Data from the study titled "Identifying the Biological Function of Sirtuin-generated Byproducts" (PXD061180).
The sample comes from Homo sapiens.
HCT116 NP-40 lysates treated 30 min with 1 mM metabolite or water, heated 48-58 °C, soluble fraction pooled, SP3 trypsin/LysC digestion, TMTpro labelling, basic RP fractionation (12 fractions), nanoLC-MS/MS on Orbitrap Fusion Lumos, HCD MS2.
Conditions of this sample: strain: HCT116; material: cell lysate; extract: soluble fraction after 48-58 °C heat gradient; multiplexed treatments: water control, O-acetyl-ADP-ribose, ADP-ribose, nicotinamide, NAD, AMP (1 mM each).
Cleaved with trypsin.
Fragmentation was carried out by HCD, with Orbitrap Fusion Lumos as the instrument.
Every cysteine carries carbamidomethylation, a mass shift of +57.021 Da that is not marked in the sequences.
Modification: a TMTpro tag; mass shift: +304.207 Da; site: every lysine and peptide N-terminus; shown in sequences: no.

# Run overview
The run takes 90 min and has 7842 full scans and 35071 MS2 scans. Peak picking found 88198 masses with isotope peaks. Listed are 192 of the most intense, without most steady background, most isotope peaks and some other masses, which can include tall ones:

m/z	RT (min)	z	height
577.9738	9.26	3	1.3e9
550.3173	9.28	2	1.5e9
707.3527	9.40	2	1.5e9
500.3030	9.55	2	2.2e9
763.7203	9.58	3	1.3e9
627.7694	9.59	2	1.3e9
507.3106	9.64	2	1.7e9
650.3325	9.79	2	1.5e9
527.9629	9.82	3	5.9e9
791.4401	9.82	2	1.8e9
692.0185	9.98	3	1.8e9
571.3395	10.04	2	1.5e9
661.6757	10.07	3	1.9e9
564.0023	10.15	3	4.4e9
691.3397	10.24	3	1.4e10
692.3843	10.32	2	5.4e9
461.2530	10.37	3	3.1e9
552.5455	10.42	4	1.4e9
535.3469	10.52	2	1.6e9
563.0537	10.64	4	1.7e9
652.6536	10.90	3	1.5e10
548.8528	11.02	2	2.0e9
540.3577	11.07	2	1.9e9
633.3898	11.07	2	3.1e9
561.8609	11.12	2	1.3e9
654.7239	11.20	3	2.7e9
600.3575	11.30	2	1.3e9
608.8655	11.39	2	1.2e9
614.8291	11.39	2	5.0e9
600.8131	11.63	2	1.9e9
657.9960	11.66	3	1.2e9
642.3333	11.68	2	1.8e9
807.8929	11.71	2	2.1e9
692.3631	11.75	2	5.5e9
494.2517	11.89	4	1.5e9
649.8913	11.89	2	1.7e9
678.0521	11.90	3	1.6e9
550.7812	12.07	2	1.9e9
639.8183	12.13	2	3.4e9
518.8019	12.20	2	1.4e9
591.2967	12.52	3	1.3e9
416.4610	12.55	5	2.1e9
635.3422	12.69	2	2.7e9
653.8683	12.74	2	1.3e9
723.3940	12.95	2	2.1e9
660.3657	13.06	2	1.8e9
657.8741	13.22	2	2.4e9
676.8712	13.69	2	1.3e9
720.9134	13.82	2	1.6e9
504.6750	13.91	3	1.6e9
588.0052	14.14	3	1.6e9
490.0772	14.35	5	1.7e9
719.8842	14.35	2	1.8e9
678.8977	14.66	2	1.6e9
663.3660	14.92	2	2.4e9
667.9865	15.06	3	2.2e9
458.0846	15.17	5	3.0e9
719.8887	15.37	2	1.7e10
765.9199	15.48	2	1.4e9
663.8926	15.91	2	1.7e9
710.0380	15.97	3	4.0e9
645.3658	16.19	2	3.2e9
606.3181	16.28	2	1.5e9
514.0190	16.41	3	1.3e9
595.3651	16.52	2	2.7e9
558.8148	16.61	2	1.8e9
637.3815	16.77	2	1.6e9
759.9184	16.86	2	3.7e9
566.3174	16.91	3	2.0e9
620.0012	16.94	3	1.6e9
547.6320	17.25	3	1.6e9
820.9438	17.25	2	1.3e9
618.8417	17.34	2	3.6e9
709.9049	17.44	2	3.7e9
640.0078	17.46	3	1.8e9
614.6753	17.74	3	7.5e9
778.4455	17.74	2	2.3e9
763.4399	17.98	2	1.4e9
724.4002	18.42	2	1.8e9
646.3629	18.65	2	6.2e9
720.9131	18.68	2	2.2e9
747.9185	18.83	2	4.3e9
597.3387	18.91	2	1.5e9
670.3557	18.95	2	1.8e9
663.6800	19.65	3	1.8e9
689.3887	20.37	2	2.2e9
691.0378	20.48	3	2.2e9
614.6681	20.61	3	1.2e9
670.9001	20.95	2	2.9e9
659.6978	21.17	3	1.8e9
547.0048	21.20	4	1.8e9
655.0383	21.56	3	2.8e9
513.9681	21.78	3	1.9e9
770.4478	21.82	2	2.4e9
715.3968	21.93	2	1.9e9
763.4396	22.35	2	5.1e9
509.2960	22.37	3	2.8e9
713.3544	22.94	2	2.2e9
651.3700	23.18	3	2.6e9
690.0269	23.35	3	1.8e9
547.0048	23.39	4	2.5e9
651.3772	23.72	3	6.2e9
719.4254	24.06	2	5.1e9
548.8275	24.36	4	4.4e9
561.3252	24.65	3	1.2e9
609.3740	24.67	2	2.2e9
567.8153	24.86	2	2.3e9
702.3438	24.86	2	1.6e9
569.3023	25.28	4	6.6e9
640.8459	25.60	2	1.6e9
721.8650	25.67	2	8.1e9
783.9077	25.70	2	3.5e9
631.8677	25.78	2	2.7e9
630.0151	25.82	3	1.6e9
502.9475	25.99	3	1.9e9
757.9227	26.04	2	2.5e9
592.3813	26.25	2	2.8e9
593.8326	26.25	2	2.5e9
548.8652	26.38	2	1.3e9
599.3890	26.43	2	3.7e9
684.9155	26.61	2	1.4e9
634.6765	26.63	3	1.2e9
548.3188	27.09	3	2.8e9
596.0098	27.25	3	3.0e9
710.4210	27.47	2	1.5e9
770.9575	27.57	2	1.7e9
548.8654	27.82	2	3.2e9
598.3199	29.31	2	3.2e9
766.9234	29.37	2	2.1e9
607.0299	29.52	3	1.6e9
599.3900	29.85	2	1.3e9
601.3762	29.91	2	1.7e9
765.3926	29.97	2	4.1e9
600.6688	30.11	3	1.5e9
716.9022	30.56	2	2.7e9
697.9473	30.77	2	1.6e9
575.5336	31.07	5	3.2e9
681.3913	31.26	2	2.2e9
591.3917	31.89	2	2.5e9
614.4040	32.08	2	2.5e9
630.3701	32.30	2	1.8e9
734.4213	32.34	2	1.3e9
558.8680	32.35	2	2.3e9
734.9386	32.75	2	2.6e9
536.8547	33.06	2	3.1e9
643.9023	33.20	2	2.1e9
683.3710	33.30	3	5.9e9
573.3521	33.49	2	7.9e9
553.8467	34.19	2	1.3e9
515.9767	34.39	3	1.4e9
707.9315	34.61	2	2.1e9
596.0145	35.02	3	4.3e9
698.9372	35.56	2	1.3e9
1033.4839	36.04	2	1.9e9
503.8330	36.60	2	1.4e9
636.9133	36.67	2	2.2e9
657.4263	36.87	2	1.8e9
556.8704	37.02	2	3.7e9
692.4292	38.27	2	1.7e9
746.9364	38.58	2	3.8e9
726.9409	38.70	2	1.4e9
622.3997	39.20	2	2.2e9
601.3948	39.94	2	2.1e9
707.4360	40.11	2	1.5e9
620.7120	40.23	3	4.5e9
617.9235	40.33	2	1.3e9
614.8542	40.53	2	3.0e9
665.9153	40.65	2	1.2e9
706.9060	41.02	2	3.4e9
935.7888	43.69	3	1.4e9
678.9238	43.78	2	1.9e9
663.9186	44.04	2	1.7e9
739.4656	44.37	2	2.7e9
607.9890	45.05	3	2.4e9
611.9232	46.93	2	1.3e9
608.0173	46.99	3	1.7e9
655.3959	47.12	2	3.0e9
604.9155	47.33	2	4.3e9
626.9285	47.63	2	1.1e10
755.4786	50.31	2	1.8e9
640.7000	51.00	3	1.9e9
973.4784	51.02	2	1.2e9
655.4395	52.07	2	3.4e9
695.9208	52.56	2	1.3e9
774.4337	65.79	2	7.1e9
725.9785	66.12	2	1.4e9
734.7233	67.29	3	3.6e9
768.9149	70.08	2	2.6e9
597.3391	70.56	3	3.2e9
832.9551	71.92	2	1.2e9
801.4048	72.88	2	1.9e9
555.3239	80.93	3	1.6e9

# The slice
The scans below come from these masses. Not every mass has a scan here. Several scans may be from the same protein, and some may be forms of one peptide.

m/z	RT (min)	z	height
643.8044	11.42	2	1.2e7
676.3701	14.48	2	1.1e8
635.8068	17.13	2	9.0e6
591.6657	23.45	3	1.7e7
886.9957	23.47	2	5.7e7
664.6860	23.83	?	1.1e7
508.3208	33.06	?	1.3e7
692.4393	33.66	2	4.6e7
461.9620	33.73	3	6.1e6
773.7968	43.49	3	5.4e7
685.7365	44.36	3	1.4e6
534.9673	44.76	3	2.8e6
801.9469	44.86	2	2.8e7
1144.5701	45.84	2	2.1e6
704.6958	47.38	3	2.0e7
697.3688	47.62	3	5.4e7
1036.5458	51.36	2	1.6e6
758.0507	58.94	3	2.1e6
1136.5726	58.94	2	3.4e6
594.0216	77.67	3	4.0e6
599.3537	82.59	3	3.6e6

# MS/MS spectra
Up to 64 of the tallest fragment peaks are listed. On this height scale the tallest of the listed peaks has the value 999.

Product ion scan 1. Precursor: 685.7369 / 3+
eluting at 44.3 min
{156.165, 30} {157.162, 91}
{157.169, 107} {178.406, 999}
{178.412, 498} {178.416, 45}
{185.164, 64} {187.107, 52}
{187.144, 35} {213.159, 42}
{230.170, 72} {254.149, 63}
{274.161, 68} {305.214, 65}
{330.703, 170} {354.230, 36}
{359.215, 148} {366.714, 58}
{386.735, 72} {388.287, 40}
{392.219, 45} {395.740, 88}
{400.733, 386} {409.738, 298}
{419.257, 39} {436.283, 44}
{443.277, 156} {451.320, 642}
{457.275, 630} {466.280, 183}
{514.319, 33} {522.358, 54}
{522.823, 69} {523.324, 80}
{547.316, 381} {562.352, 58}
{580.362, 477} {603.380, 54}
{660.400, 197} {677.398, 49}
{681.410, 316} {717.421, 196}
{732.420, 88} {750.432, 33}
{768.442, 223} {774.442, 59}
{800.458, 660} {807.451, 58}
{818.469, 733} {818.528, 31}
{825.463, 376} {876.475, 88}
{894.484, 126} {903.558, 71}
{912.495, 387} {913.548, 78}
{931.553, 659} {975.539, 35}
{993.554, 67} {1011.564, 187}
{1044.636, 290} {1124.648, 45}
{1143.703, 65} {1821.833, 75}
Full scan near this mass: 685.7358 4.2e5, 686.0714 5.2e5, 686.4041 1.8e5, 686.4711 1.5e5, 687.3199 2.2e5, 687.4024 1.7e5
Identified fragments: 818.469 b5; 800.458 b5-H2O; 931.553 b6; 451.320 y1; 580.362 y2; 912.495 y6; 547.316 b2; 825.463 y5; 681.410 y3; 1044.636 b7; 768.442 y4; 660.400 b3; 717.421 b4; 1011.564 y7; 894.484 y6-H2O; 913.548 b6-H2O; 903.558 a6; 993.554 y7-H2O; 305.214 whole tag; 1143.703 b8; 185.164 internal-IV-CO; 807.451 y5-H2O; 562.352 y2-H2O; 187.107 internal-VS; 1124.648 y8; 213.159 internal-IV; 419.257 b1; 750.432 y4-H2O
First choice: NQLGTIIVSGSTEK [secure]

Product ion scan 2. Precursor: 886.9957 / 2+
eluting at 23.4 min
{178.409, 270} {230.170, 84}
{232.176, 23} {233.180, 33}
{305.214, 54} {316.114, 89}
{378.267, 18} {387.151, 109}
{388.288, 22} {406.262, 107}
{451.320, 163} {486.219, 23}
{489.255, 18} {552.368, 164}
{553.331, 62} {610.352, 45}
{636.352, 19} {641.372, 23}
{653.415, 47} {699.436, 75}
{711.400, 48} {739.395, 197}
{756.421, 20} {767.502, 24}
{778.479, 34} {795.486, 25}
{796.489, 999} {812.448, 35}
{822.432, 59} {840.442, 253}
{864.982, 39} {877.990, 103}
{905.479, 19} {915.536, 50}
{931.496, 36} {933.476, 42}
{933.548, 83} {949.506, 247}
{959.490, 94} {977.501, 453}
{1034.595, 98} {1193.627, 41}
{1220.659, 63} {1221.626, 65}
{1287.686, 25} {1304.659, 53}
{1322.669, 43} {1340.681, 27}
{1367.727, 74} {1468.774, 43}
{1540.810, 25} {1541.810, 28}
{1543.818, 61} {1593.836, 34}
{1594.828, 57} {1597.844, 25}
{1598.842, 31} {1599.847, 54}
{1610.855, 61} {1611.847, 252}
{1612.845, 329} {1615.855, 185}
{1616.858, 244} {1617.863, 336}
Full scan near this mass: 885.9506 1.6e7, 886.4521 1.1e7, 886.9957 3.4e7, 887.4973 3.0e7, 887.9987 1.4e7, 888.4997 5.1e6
Identified fragments: 796.489 y4; 977.501 b6; 840.442 b5; 949.506 a6; 739.395 b4; 552.368 y2; 451.320 y1; 406.262 b1; 877.990 precursor-H2O++; 1034.595 y6; 959.490 b6-H2O; 933.548 y5; 699.436 y3; 1367.727 y9; 1221.626 b8; 1220.659 y8; 553.331 b2; 822.432 b5-H2O; 305.214 whole tag; 1304.659 b9-H2O; 915.536 y5-H2O; 711.400 a4; 610.352 b3; 1322.669 b9; 1193.627 a8; 812.448 a5; 778.479 y4-H2O; 489.255 b6++; 378.267 a1
First choice: TFGETHPFTK [secure]

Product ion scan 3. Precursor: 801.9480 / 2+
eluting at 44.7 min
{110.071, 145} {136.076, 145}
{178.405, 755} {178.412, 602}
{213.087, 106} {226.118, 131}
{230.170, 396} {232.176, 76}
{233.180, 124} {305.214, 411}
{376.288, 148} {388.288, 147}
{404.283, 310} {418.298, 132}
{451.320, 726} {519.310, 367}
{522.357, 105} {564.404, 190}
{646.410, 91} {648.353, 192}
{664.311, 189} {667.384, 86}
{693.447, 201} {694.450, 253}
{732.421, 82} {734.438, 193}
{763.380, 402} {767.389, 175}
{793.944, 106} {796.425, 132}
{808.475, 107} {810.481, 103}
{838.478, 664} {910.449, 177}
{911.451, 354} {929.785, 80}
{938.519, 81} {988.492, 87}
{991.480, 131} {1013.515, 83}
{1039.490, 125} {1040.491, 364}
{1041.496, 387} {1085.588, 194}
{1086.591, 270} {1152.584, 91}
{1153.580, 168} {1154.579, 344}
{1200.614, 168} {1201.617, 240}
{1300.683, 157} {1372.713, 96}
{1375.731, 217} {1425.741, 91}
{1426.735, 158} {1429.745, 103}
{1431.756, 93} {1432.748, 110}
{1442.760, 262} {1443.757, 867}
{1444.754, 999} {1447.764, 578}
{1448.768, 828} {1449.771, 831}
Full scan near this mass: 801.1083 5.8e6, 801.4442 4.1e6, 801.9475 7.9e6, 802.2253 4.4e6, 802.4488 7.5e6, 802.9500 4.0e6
Identified fragments: 451.320 y1; 305.214 whole tag; 519.310 b2; 404.283 b1; 693.447 y3; 564.404 y2; 910.449 b5; 376.288 a1; 1039.490 b6; 808.475 y4; 1152.584 b7
First choice: VDFEDEIK [probable]

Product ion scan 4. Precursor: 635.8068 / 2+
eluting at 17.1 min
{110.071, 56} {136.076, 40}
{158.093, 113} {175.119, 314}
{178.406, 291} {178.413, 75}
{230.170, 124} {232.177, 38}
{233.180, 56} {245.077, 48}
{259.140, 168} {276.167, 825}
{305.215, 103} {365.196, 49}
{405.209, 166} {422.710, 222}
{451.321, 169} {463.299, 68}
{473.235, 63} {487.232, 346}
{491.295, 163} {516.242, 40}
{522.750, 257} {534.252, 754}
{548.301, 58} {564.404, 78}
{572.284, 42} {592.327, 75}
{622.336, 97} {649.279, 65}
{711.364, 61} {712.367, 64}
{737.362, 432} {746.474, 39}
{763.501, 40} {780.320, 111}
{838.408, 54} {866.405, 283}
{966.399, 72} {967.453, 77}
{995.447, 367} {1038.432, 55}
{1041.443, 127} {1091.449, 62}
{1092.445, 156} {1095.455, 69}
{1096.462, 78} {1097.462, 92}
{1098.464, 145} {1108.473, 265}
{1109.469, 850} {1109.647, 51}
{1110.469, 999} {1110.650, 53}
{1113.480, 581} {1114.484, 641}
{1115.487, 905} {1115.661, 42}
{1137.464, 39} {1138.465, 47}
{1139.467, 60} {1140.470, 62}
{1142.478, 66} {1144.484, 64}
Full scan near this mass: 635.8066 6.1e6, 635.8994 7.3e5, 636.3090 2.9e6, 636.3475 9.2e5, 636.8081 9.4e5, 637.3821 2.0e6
Identified fragments: 276.167 y2; 534.252 y4; 737.362 b3; 995.447 b5; 175.119 y1; 866.405 b4; 259.140 y2-NH3; 405.209 y3; 491.295 b1; 158.093 y1-NH3; 780.320 y6; 305.215 whole tag; 622.336 b2; 967.453 a5; 463.299 a1; 649.279 y5; 838.408 a4; 516.242 y4-H2O
First choice: WMDEETR [secure]

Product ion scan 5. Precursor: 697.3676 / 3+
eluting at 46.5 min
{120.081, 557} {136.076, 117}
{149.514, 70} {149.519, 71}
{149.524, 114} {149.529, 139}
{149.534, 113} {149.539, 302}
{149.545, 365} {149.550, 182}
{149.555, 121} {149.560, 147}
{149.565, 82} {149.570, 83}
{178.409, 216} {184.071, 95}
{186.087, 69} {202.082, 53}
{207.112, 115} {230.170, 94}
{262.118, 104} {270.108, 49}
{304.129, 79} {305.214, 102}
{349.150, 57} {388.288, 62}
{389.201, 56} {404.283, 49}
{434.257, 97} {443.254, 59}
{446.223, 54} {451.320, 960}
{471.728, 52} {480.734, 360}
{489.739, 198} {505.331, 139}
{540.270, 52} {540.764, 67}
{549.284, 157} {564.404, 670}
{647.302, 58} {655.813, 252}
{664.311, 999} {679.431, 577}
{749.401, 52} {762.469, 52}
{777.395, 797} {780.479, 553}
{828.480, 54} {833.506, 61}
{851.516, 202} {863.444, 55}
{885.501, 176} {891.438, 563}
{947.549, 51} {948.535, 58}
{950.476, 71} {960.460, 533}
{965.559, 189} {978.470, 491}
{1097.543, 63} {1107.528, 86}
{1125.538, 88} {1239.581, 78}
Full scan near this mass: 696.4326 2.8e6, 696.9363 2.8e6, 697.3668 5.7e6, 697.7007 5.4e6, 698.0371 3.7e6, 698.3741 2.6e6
Identified fragments: 664.311 b3; 451.320 y1; 777.395 b4; 564.404 y2; 679.431 y3; 891.438 b5; 120.081 immonium F; 780.479 y4; 960.460 b6-H2O; 978.470 b6; 851.516 y5; 965.559 y6; 549.284 b2; 262.118 internal-FN; 305.214 whole tag; 434.257 b1; 184.071 internal-NS-H2O; 1125.538 b7; 1107.528 b7-H2O; 1239.581 b8; 950.476 a6; 186.087 internal-NA; 1097.543 a7; 833.506 y5-H2O; 948.535 y6-NH3; 349.150 internal-NSF; 863.444 a5; 202.082 internal-NS; 749.401 a4; 762.469 y4-H2O; 947.549 y6-H2O
First choice: EDDLNSFNATDLK [secure]

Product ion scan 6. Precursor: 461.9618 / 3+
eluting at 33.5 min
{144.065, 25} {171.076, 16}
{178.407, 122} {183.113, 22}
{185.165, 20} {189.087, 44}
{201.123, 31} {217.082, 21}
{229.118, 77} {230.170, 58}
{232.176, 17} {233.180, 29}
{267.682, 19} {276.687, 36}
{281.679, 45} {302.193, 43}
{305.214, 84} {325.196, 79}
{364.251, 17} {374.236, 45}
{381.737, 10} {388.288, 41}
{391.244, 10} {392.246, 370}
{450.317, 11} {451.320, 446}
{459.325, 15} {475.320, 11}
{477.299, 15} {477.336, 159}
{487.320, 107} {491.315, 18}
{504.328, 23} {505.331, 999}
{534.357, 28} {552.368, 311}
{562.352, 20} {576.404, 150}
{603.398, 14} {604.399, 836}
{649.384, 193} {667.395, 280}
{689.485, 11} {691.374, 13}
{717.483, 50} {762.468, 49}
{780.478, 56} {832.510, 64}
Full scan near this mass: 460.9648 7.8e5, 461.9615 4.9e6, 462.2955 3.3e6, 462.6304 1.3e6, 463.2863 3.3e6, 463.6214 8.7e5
Identified fragments: 505.331 b2; 604.399 b3; 451.320 y1; 392.246 b1; 552.368 y2; 667.395 y3; 649.384 y3-H2O; 477.336 a2; 576.404 a3; 487.320 b2-H2O; 305.214 whole tag; 325.196 y3-H2O++; 229.118 internal-LD; 832.510 b5; 780.478 y4; 717.483 b4; 762.468 y4-H2O; 189.087 internal-DT-CO; 276.687 y2++; 201.123 internal-LD-CO; 534.357 y2-H2O; 217.082 internal-DT; 267.682 y2-H2O++; 364.251 a1; 689.485 a4; 381.737 y4-H2O++
First choice: SLVLDTK [secure]

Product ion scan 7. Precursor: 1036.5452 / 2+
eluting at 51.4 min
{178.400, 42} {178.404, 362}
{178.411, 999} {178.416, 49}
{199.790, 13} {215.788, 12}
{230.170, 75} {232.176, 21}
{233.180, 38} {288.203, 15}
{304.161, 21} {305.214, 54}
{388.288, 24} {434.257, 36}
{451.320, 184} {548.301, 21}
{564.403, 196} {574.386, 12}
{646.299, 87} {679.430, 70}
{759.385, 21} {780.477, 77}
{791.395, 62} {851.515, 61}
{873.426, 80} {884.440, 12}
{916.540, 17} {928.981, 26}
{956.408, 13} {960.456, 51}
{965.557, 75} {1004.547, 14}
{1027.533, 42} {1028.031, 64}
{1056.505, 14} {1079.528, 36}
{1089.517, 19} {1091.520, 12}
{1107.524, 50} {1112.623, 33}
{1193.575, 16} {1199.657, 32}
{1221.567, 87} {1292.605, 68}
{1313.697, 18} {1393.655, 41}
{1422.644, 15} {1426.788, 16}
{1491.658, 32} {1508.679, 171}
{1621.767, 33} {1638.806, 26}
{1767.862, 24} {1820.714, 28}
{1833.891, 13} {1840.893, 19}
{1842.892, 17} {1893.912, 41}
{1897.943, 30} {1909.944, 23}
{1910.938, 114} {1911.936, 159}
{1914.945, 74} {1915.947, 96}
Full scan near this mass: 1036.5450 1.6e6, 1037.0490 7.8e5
Identified fragments: 564.403 y2; 451.320 y1; 1508.679 b11; 1221.567 b8; 646.299 b3; 873.426 b5; 780.477 y4; 965.557 y6; 679.430 y3; 1292.605 b9; 1028.031 precursor-NH3++; 851.515 y5; 305.214 whole tag; 960.456 b6; 1107.524 b7; 1027.533 precursor-H2O++; 1393.655 b10; 434.257 b1; 1079.528 a7; 1112.623 y7; 1621.767 b12; 1491.658 b11-NH3; 1199.657 y8; 548.301 y7-NH3++; 759.385 b4; 1089.517 b7-H2O; 1313.697 y9; 1426.788 y10; 1193.575 a8
First choice: ED(-18.01)DLNSFNATDLK [uncertain]; or EDD(-18.01)LNSFNATDLK [uncertain]
Positional isomers that this scan does not fully resolve.

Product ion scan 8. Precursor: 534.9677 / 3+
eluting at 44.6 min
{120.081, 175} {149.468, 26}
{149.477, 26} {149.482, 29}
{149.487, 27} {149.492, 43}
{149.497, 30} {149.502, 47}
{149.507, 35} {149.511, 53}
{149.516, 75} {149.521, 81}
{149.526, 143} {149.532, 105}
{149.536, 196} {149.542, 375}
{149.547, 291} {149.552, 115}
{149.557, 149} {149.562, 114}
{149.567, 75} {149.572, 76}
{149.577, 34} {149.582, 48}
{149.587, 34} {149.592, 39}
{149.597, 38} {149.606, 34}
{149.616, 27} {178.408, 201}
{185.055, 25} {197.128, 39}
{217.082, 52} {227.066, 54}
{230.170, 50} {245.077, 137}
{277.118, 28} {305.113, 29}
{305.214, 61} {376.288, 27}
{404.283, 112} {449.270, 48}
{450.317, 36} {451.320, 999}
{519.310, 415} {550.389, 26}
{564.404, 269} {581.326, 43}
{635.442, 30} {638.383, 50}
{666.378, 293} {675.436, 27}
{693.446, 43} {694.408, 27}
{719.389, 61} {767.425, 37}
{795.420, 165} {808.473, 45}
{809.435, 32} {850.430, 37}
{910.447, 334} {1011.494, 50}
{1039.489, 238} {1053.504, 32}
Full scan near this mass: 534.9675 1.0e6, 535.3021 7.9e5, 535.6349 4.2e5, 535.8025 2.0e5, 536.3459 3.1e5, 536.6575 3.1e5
Same neutral mass as scan 3, in a different charge state and at about the same time. Shared peaks include scan 3's b1, b2, b5, b6, y1, y2, y3 and y4.
Identified fragments: 451.320 y1; 519.310 b2; 910.447 b5; 666.378 b3; 564.404 y2; 1039.489 b6; 120.081 immonium F; 795.420 b4; 245.077 internal-ED; 404.283 b1; 305.214 whole tag; 227.066 internal-ED-H2O; 217.082 internal-ED-CO; 638.383 a3; 1011.494 a6; 808.473 y4; 693.446 y3; 767.425 a4; 277.118 internal-FE; 675.436 y3-H2O; 376.288 a1
First choice: VDFEDEIK [secure]

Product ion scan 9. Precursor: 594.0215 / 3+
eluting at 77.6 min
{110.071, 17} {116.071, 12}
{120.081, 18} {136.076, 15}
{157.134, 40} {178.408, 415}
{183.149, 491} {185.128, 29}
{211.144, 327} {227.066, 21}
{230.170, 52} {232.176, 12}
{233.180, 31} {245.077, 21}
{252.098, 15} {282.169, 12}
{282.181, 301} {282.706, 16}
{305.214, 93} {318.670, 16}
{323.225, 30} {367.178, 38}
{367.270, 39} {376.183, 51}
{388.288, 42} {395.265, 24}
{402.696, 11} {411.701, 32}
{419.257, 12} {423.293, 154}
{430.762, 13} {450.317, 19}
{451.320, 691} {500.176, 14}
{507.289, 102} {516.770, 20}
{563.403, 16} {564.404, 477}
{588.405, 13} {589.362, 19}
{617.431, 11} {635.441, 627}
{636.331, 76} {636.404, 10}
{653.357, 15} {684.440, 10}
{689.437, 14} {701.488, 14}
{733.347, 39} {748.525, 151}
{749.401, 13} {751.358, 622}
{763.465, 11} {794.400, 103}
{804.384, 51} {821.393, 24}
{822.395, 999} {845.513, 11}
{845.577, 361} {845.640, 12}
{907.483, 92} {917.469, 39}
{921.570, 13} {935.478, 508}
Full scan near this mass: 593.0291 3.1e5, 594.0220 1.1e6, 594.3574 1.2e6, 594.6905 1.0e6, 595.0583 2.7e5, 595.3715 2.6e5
Identified fragments: 822.395 b4; 451.320 y1; 635.441 y3; 751.358 b3; 935.478 b5; 183.149 internal-IP-CO; 564.404 y2; 845.577 y5; 211.144 internal-IP; 282.181 internal-AIP; 423.293 y5++; 748.525 y4; 794.400 a4; 507.289 b1; 305.214 whole tag; 907.483 a5; 636.331 b2; 804.384 b4-H2O; 157.134 internal-AI-CO; 733.347 b3-H2O; 917.469 b5-H2O; 185.128 internal-AI; 395.265 internal-AIPL; 227.066 internal-ED-H2O; 245.077 internal-ED; 282.706 y2++; 617.431 y3-H2O
First choice: W(+15.99)EDAIPLALK [probable]

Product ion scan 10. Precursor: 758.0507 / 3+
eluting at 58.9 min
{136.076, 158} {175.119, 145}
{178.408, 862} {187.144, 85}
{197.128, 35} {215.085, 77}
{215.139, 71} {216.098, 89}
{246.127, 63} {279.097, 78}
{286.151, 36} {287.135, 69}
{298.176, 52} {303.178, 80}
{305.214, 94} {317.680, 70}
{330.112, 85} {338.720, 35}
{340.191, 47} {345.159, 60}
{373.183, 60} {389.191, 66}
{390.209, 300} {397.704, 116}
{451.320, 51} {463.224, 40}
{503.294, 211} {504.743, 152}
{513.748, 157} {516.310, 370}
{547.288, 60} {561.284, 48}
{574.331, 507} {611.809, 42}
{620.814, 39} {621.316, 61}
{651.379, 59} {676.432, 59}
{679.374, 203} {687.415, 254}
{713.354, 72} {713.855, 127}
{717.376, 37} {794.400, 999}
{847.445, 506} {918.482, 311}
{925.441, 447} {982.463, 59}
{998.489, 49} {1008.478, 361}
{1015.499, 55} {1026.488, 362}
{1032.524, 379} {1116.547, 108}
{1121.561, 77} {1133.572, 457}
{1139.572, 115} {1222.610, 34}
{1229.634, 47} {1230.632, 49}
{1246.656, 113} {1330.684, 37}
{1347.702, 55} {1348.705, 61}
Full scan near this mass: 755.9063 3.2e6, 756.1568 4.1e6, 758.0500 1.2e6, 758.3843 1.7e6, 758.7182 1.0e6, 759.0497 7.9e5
Identified fragments: 794.400 b4; 574.331 y5; 847.445 y7; 1133.572 y10; 925.441 b5; 1032.524 y9; 516.310 b2; 1026.488 b6; 1008.478 b6-H2O; 918.482 y8; 390.209 y3; 687.415 y6; 503.294 y4; 679.374 b3; 136.076 immonium Y; 175.119 y1; 1139.572 b7; 1246.656 y11; 1116.547 y10-NH3; 305.214 whole tag; 216.098 internal-TN; 187.144 internal-TL-CO; 303.178 y2; 279.097 internal-YD; 1121.561 b7-H2O; 215.139 internal-TL; 287.135 internal-TNA; 1348.705 y12 isotope; 373.183 y3-NH3; 345.159 internal-ACI; 651.379 a3; 1347.702 y12; 1015.499 y9-NH3; 998.489 a6; 1230.632 y11-NH3 isotope; 1229.634 y11-NH3; 1330.684 y12-NH3; 286.151 y2-NH3; 197.128 internal-TL-H2O; 1222.610 b8-H2O
First choice: PNYDMTLTNACIALSQR [secure]

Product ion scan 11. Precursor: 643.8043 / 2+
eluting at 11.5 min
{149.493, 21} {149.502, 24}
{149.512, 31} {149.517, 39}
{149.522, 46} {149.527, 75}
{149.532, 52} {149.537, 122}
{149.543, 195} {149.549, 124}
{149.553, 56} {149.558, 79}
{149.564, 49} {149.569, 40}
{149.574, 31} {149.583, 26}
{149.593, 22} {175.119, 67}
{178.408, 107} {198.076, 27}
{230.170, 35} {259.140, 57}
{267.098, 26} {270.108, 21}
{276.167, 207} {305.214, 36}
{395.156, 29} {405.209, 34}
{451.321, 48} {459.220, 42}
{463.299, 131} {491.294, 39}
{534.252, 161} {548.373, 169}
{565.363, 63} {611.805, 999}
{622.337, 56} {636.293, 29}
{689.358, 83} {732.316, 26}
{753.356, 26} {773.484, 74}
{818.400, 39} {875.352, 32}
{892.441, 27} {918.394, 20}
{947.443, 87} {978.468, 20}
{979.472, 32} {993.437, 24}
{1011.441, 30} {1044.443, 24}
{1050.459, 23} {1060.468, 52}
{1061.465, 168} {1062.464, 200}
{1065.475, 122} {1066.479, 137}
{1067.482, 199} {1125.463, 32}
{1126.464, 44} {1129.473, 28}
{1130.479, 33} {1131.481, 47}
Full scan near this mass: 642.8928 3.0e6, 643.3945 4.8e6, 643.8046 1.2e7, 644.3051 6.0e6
Relative to scan 4, this peptide measures about 16.00 Da heavier. The peaks in common include that scan's b1, y1, y2, y3 and y4. Shifted by that mass: that scan's b3 to 753.356, b5 to 1011.441.
Identified fragments: 611.805 precursor-CH4SO++; 276.167 y2; 534.252 y4; 463.299 a1; 947.443 b5-CH4SO; 689.358 b3-CH4SO; 175.119 y1; 259.140 y2-NH3; 491.294 b1; 818.400 b4-CH4SO; 305.214 whole tag; 405.209 y3; 1011.441 b5; 732.316 y6-CH4SO; 753.356 b3; 993.437 b5-H2O
First choice: WM(+15.99)DEETR [secure]

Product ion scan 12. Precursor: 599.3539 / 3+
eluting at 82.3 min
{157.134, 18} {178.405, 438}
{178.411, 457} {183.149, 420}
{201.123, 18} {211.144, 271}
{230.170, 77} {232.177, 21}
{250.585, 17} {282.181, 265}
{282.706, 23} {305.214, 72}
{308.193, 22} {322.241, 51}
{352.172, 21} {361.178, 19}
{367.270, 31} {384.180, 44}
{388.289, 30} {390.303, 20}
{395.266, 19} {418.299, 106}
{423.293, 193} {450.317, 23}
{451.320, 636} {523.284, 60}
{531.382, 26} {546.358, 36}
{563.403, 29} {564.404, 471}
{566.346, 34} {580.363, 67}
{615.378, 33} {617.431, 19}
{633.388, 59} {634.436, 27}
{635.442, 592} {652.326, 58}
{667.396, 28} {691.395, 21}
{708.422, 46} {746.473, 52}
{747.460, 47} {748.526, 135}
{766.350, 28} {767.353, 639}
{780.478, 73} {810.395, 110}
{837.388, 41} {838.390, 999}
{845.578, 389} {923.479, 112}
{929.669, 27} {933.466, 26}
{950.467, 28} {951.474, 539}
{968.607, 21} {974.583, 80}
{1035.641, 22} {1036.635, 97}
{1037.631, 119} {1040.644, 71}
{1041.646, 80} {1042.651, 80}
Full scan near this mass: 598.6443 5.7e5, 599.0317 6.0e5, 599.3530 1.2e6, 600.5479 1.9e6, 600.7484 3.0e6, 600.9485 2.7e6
Compared with scan 9, this peptide measures about 16.00 Da heavier. Recurring here: that scan's y1, y2, y2++, y3, y4, y5 and y5++. Shifted by that mass: that scan's b1 to 523.284, b2 to 652.326, b3 to 767.353, b4 to 838.390, b5 to 951.474.
Identified fragments: 838.390 b4; 767.353 b3; 451.320 y1; 635.442 y3; 951.474 b5; 564.404 y2; 183.149 internal-IP-CO; 845.578 y5; 211.144 internal-IP; 282.181 internal-AIP; 423.293 y5++; 748.526 y4; 923.479 a5; 810.395 a4; 305.214 whole tag; 523.284 b1; 652.326 b2; 933.466 b5-H2O; 282.706 y2++; 617.431 y3-H2O; 395.266 internal-AIPL
First choice: W(+31.99)EDAIPLALK [probable]

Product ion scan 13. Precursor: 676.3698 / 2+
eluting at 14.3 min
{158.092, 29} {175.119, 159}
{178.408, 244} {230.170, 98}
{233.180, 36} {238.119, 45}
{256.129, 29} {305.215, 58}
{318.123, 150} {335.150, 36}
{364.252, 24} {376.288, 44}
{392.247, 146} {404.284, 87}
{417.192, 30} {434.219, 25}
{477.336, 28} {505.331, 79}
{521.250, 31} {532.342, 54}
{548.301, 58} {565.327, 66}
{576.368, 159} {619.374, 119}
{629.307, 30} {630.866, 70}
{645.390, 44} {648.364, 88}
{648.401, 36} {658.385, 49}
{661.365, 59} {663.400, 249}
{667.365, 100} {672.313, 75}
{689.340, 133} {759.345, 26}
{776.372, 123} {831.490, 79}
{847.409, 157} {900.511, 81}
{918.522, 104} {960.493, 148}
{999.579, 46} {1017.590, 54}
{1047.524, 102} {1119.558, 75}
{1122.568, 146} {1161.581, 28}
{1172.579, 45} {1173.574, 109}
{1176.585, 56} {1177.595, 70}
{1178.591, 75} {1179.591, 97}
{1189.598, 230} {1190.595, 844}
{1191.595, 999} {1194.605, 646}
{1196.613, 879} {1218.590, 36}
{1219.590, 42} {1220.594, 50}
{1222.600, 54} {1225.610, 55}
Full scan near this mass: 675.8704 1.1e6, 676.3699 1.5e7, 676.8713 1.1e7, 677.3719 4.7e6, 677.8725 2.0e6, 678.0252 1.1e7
Identified fragments: 663.400 b4; 175.119 y1; 576.368 b3; 847.409 y8; 318.123 y2-NH3; 960.493 y9; 392.247 b1; 689.340 y6; 776.372 y7; 918.522 b7; 667.365 precursor-H2O++; 900.511 b7-H2O; 505.331 b2; 831.490 b6; 672.313 y6-NH3; 305.215 whole tag; 1017.590 b8; 999.579 b8-H2O; 238.119 internal-ASP-H2O; 645.390 b4-H2O; 335.150 y2; 521.250 y4; 417.192 y3-NH3; 158.092 y1-NH3; 256.129 internal-ASP; 477.336 a2; 759.345 y7-NH3; 434.219 y3; 364.252 a1
First choice: SLASPASVCR [secure]

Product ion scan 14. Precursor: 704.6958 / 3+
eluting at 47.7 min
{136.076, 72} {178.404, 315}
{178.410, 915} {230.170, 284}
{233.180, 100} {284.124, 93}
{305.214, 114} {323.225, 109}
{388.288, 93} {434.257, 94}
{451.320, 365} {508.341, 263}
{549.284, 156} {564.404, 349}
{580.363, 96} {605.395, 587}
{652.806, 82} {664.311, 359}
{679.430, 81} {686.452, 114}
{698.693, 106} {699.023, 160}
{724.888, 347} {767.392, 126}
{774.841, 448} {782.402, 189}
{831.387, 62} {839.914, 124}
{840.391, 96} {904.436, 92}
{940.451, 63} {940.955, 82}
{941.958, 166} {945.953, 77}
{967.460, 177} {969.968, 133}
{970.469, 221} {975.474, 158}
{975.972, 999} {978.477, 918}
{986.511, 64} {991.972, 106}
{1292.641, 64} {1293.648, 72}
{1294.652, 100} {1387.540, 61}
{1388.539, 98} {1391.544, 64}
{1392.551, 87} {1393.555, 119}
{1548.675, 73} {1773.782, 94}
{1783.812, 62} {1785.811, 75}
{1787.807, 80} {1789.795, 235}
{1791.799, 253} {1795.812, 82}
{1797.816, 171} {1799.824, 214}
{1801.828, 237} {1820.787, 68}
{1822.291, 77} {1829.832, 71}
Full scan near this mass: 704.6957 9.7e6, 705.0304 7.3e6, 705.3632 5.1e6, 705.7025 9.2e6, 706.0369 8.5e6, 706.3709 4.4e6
Relative to scan 5, the neutral mass is about 21.98 Da heavier. The peaks in common include that scan's b1, b2, b3, b6, y1 and y2.
Identified fragments: 978.477 b6; 451.320 y1; 664.311 b3; 564.404 y2; 724.888 y10++; 782.402 y11++; 699.023 precursor-NH3+++; 549.284 b2; 839.914 y12++; 305.214 whole tag; 698.693 precursor-H2O+++; 434.257 b1; 1548.675 b11
First choice: EDDLNSFNATDLK, carrying a sodium ion in place of a proton (+21.982 Da) at an undetermined site [probable]

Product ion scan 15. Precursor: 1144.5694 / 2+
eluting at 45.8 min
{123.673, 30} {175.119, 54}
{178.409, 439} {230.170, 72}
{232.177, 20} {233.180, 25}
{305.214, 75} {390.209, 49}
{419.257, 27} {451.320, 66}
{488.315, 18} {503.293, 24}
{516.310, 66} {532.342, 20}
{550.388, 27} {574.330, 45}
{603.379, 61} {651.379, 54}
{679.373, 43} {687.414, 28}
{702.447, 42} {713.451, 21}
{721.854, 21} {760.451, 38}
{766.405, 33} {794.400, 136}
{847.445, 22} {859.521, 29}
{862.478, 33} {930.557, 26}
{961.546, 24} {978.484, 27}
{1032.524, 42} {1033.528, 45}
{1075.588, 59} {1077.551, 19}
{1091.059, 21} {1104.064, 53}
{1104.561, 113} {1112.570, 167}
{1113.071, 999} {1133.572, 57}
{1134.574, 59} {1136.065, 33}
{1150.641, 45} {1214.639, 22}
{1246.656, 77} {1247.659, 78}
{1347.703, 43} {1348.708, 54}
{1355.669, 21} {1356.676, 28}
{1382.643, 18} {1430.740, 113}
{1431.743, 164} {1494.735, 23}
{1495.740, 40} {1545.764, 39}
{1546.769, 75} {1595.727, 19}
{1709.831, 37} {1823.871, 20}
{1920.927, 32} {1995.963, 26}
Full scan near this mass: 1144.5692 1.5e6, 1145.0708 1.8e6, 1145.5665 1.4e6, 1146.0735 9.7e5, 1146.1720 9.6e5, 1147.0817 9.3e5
Compared with scan 10, this peptide measures about 15.99 Da heavier. Recurring here: that scan's y4, y5, y6, y7, y9, y10, y11 and y12.
Identified fragments: 1112.570 precursor-CH4SO++; 1431.743 y13-CH4SO isotope; 794.400 b4; 1430.740 y13-CH4SO; 1247.659 y11 isotope; 1246.656 y11; 305.214 whole tag; 516.310 b2; 1134.574 y10 isotope; 1133.572 y10; 651.379 a3; 175.119 y1; 1348.708 y12 isotope; 390.209 y3; 574.330 y5; 1033.528 y9 isotope; 679.373 b3; 1347.703 y12; 1032.524 y9; 1495.740 y13 isotope; 1545.764 y14-CH4SO; 1136.065 precursor-NH3++; 766.405 a4; 687.414 y6; 978.484 b6-CH4SO; 503.293 y4; 1494.735 y13; 847.445 y7; 488.315 a2
First choice: PNYDM(+15.99)TLTNACIALSQR [secure]

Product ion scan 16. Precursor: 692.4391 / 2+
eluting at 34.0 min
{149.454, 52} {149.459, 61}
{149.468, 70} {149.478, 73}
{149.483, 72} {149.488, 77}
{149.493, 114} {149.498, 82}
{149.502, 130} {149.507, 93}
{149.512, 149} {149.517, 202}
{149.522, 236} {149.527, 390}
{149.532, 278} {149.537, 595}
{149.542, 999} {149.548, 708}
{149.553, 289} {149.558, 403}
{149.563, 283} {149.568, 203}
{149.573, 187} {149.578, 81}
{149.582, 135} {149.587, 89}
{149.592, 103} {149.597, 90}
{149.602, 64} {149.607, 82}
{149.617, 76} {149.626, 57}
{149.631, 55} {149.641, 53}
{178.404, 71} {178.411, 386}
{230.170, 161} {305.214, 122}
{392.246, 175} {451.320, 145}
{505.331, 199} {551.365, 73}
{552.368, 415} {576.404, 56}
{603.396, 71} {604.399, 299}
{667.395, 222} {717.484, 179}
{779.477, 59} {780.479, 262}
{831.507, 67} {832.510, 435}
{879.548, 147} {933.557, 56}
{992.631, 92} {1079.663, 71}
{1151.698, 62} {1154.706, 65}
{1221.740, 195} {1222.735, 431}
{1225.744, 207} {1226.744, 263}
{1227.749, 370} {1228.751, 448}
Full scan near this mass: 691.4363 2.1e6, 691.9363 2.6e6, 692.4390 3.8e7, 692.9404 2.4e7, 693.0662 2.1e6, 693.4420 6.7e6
Same neutral mass as scan 6, at another charge and at about the same time. Shared peaks include that scan's b2, b3, b4, b5, y1, y2, y3 and y4.
Identified fragments: 832.510 b5; 552.368 y2; 604.399 b3; 780.479 y4; 667.395 y3; 505.331 b2; 717.484 b4; 392.246 b1; 879.548 y5; 451.320 y1; 305.214 whole tag; 992.631 y6; 933.557 b6; 576.404 a3
First choice: SLVLDTK [secure]

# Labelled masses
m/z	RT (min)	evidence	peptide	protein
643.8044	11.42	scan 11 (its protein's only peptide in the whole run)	WM(+15.99)DEETR	ECE1 (rests on one peptide)
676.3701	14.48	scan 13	SLASPASVCR	LTA4H
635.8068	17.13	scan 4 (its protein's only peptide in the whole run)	WMDEETR	ECE1 (rests on one peptide)
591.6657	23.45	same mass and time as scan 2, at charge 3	TFGETHPFTK	LTA4H
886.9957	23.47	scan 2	TFGETHPFTK	LTA4H
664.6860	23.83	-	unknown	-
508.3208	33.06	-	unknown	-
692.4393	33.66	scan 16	SLVLDTK	LTA4H
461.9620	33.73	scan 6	SLVLDTK	LTA4H
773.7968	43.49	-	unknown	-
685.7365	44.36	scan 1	NQLGTIIVSGSTEK	WDR48
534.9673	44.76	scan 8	VDFEDEIK	WDR48
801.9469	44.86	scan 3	VDFEDEIK	WDR48
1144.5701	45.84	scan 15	PNYDM(+15.99)TLTNACIALSQR	LTA4H
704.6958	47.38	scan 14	EDDLNSFNATDLK plus a sodium ion in place of a proton (+21.982 Da), site not determined	LTA4H
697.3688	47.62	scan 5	EDDLNSFNATDLK	LTA4H
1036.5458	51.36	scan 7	ED(-18.01)DLNSFNATDLK (site uncertain)	LTA4H
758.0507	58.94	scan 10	PNYDMTLTNACIALSQR	LTA4H
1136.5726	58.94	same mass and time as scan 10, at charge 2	PNYDMTLTNACIALSQR	LTA4H
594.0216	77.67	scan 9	W(+15.99)EDAIPLALK	LTA4H
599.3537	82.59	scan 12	W(+31.99)EDAIPLALK	LTA4H

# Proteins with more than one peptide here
- Scans 1, 3 and 8: 2 peptides of WD repeat-containing protein 48 (WDR48, Q8TAF3). These scans cover residues 177-190 and 401-408 of its 677 residues.
- Scans 2, 5, 6, 7, 9, 10, 12, 13, 14, 15 and 16: 6 peptides of Leukotriene A-4 hydrolase (LTA4H, P09960). These scans cover residues 9-18, 52-58, 356-365, 459-475, 481-493 and 548-557 of its 611 residues.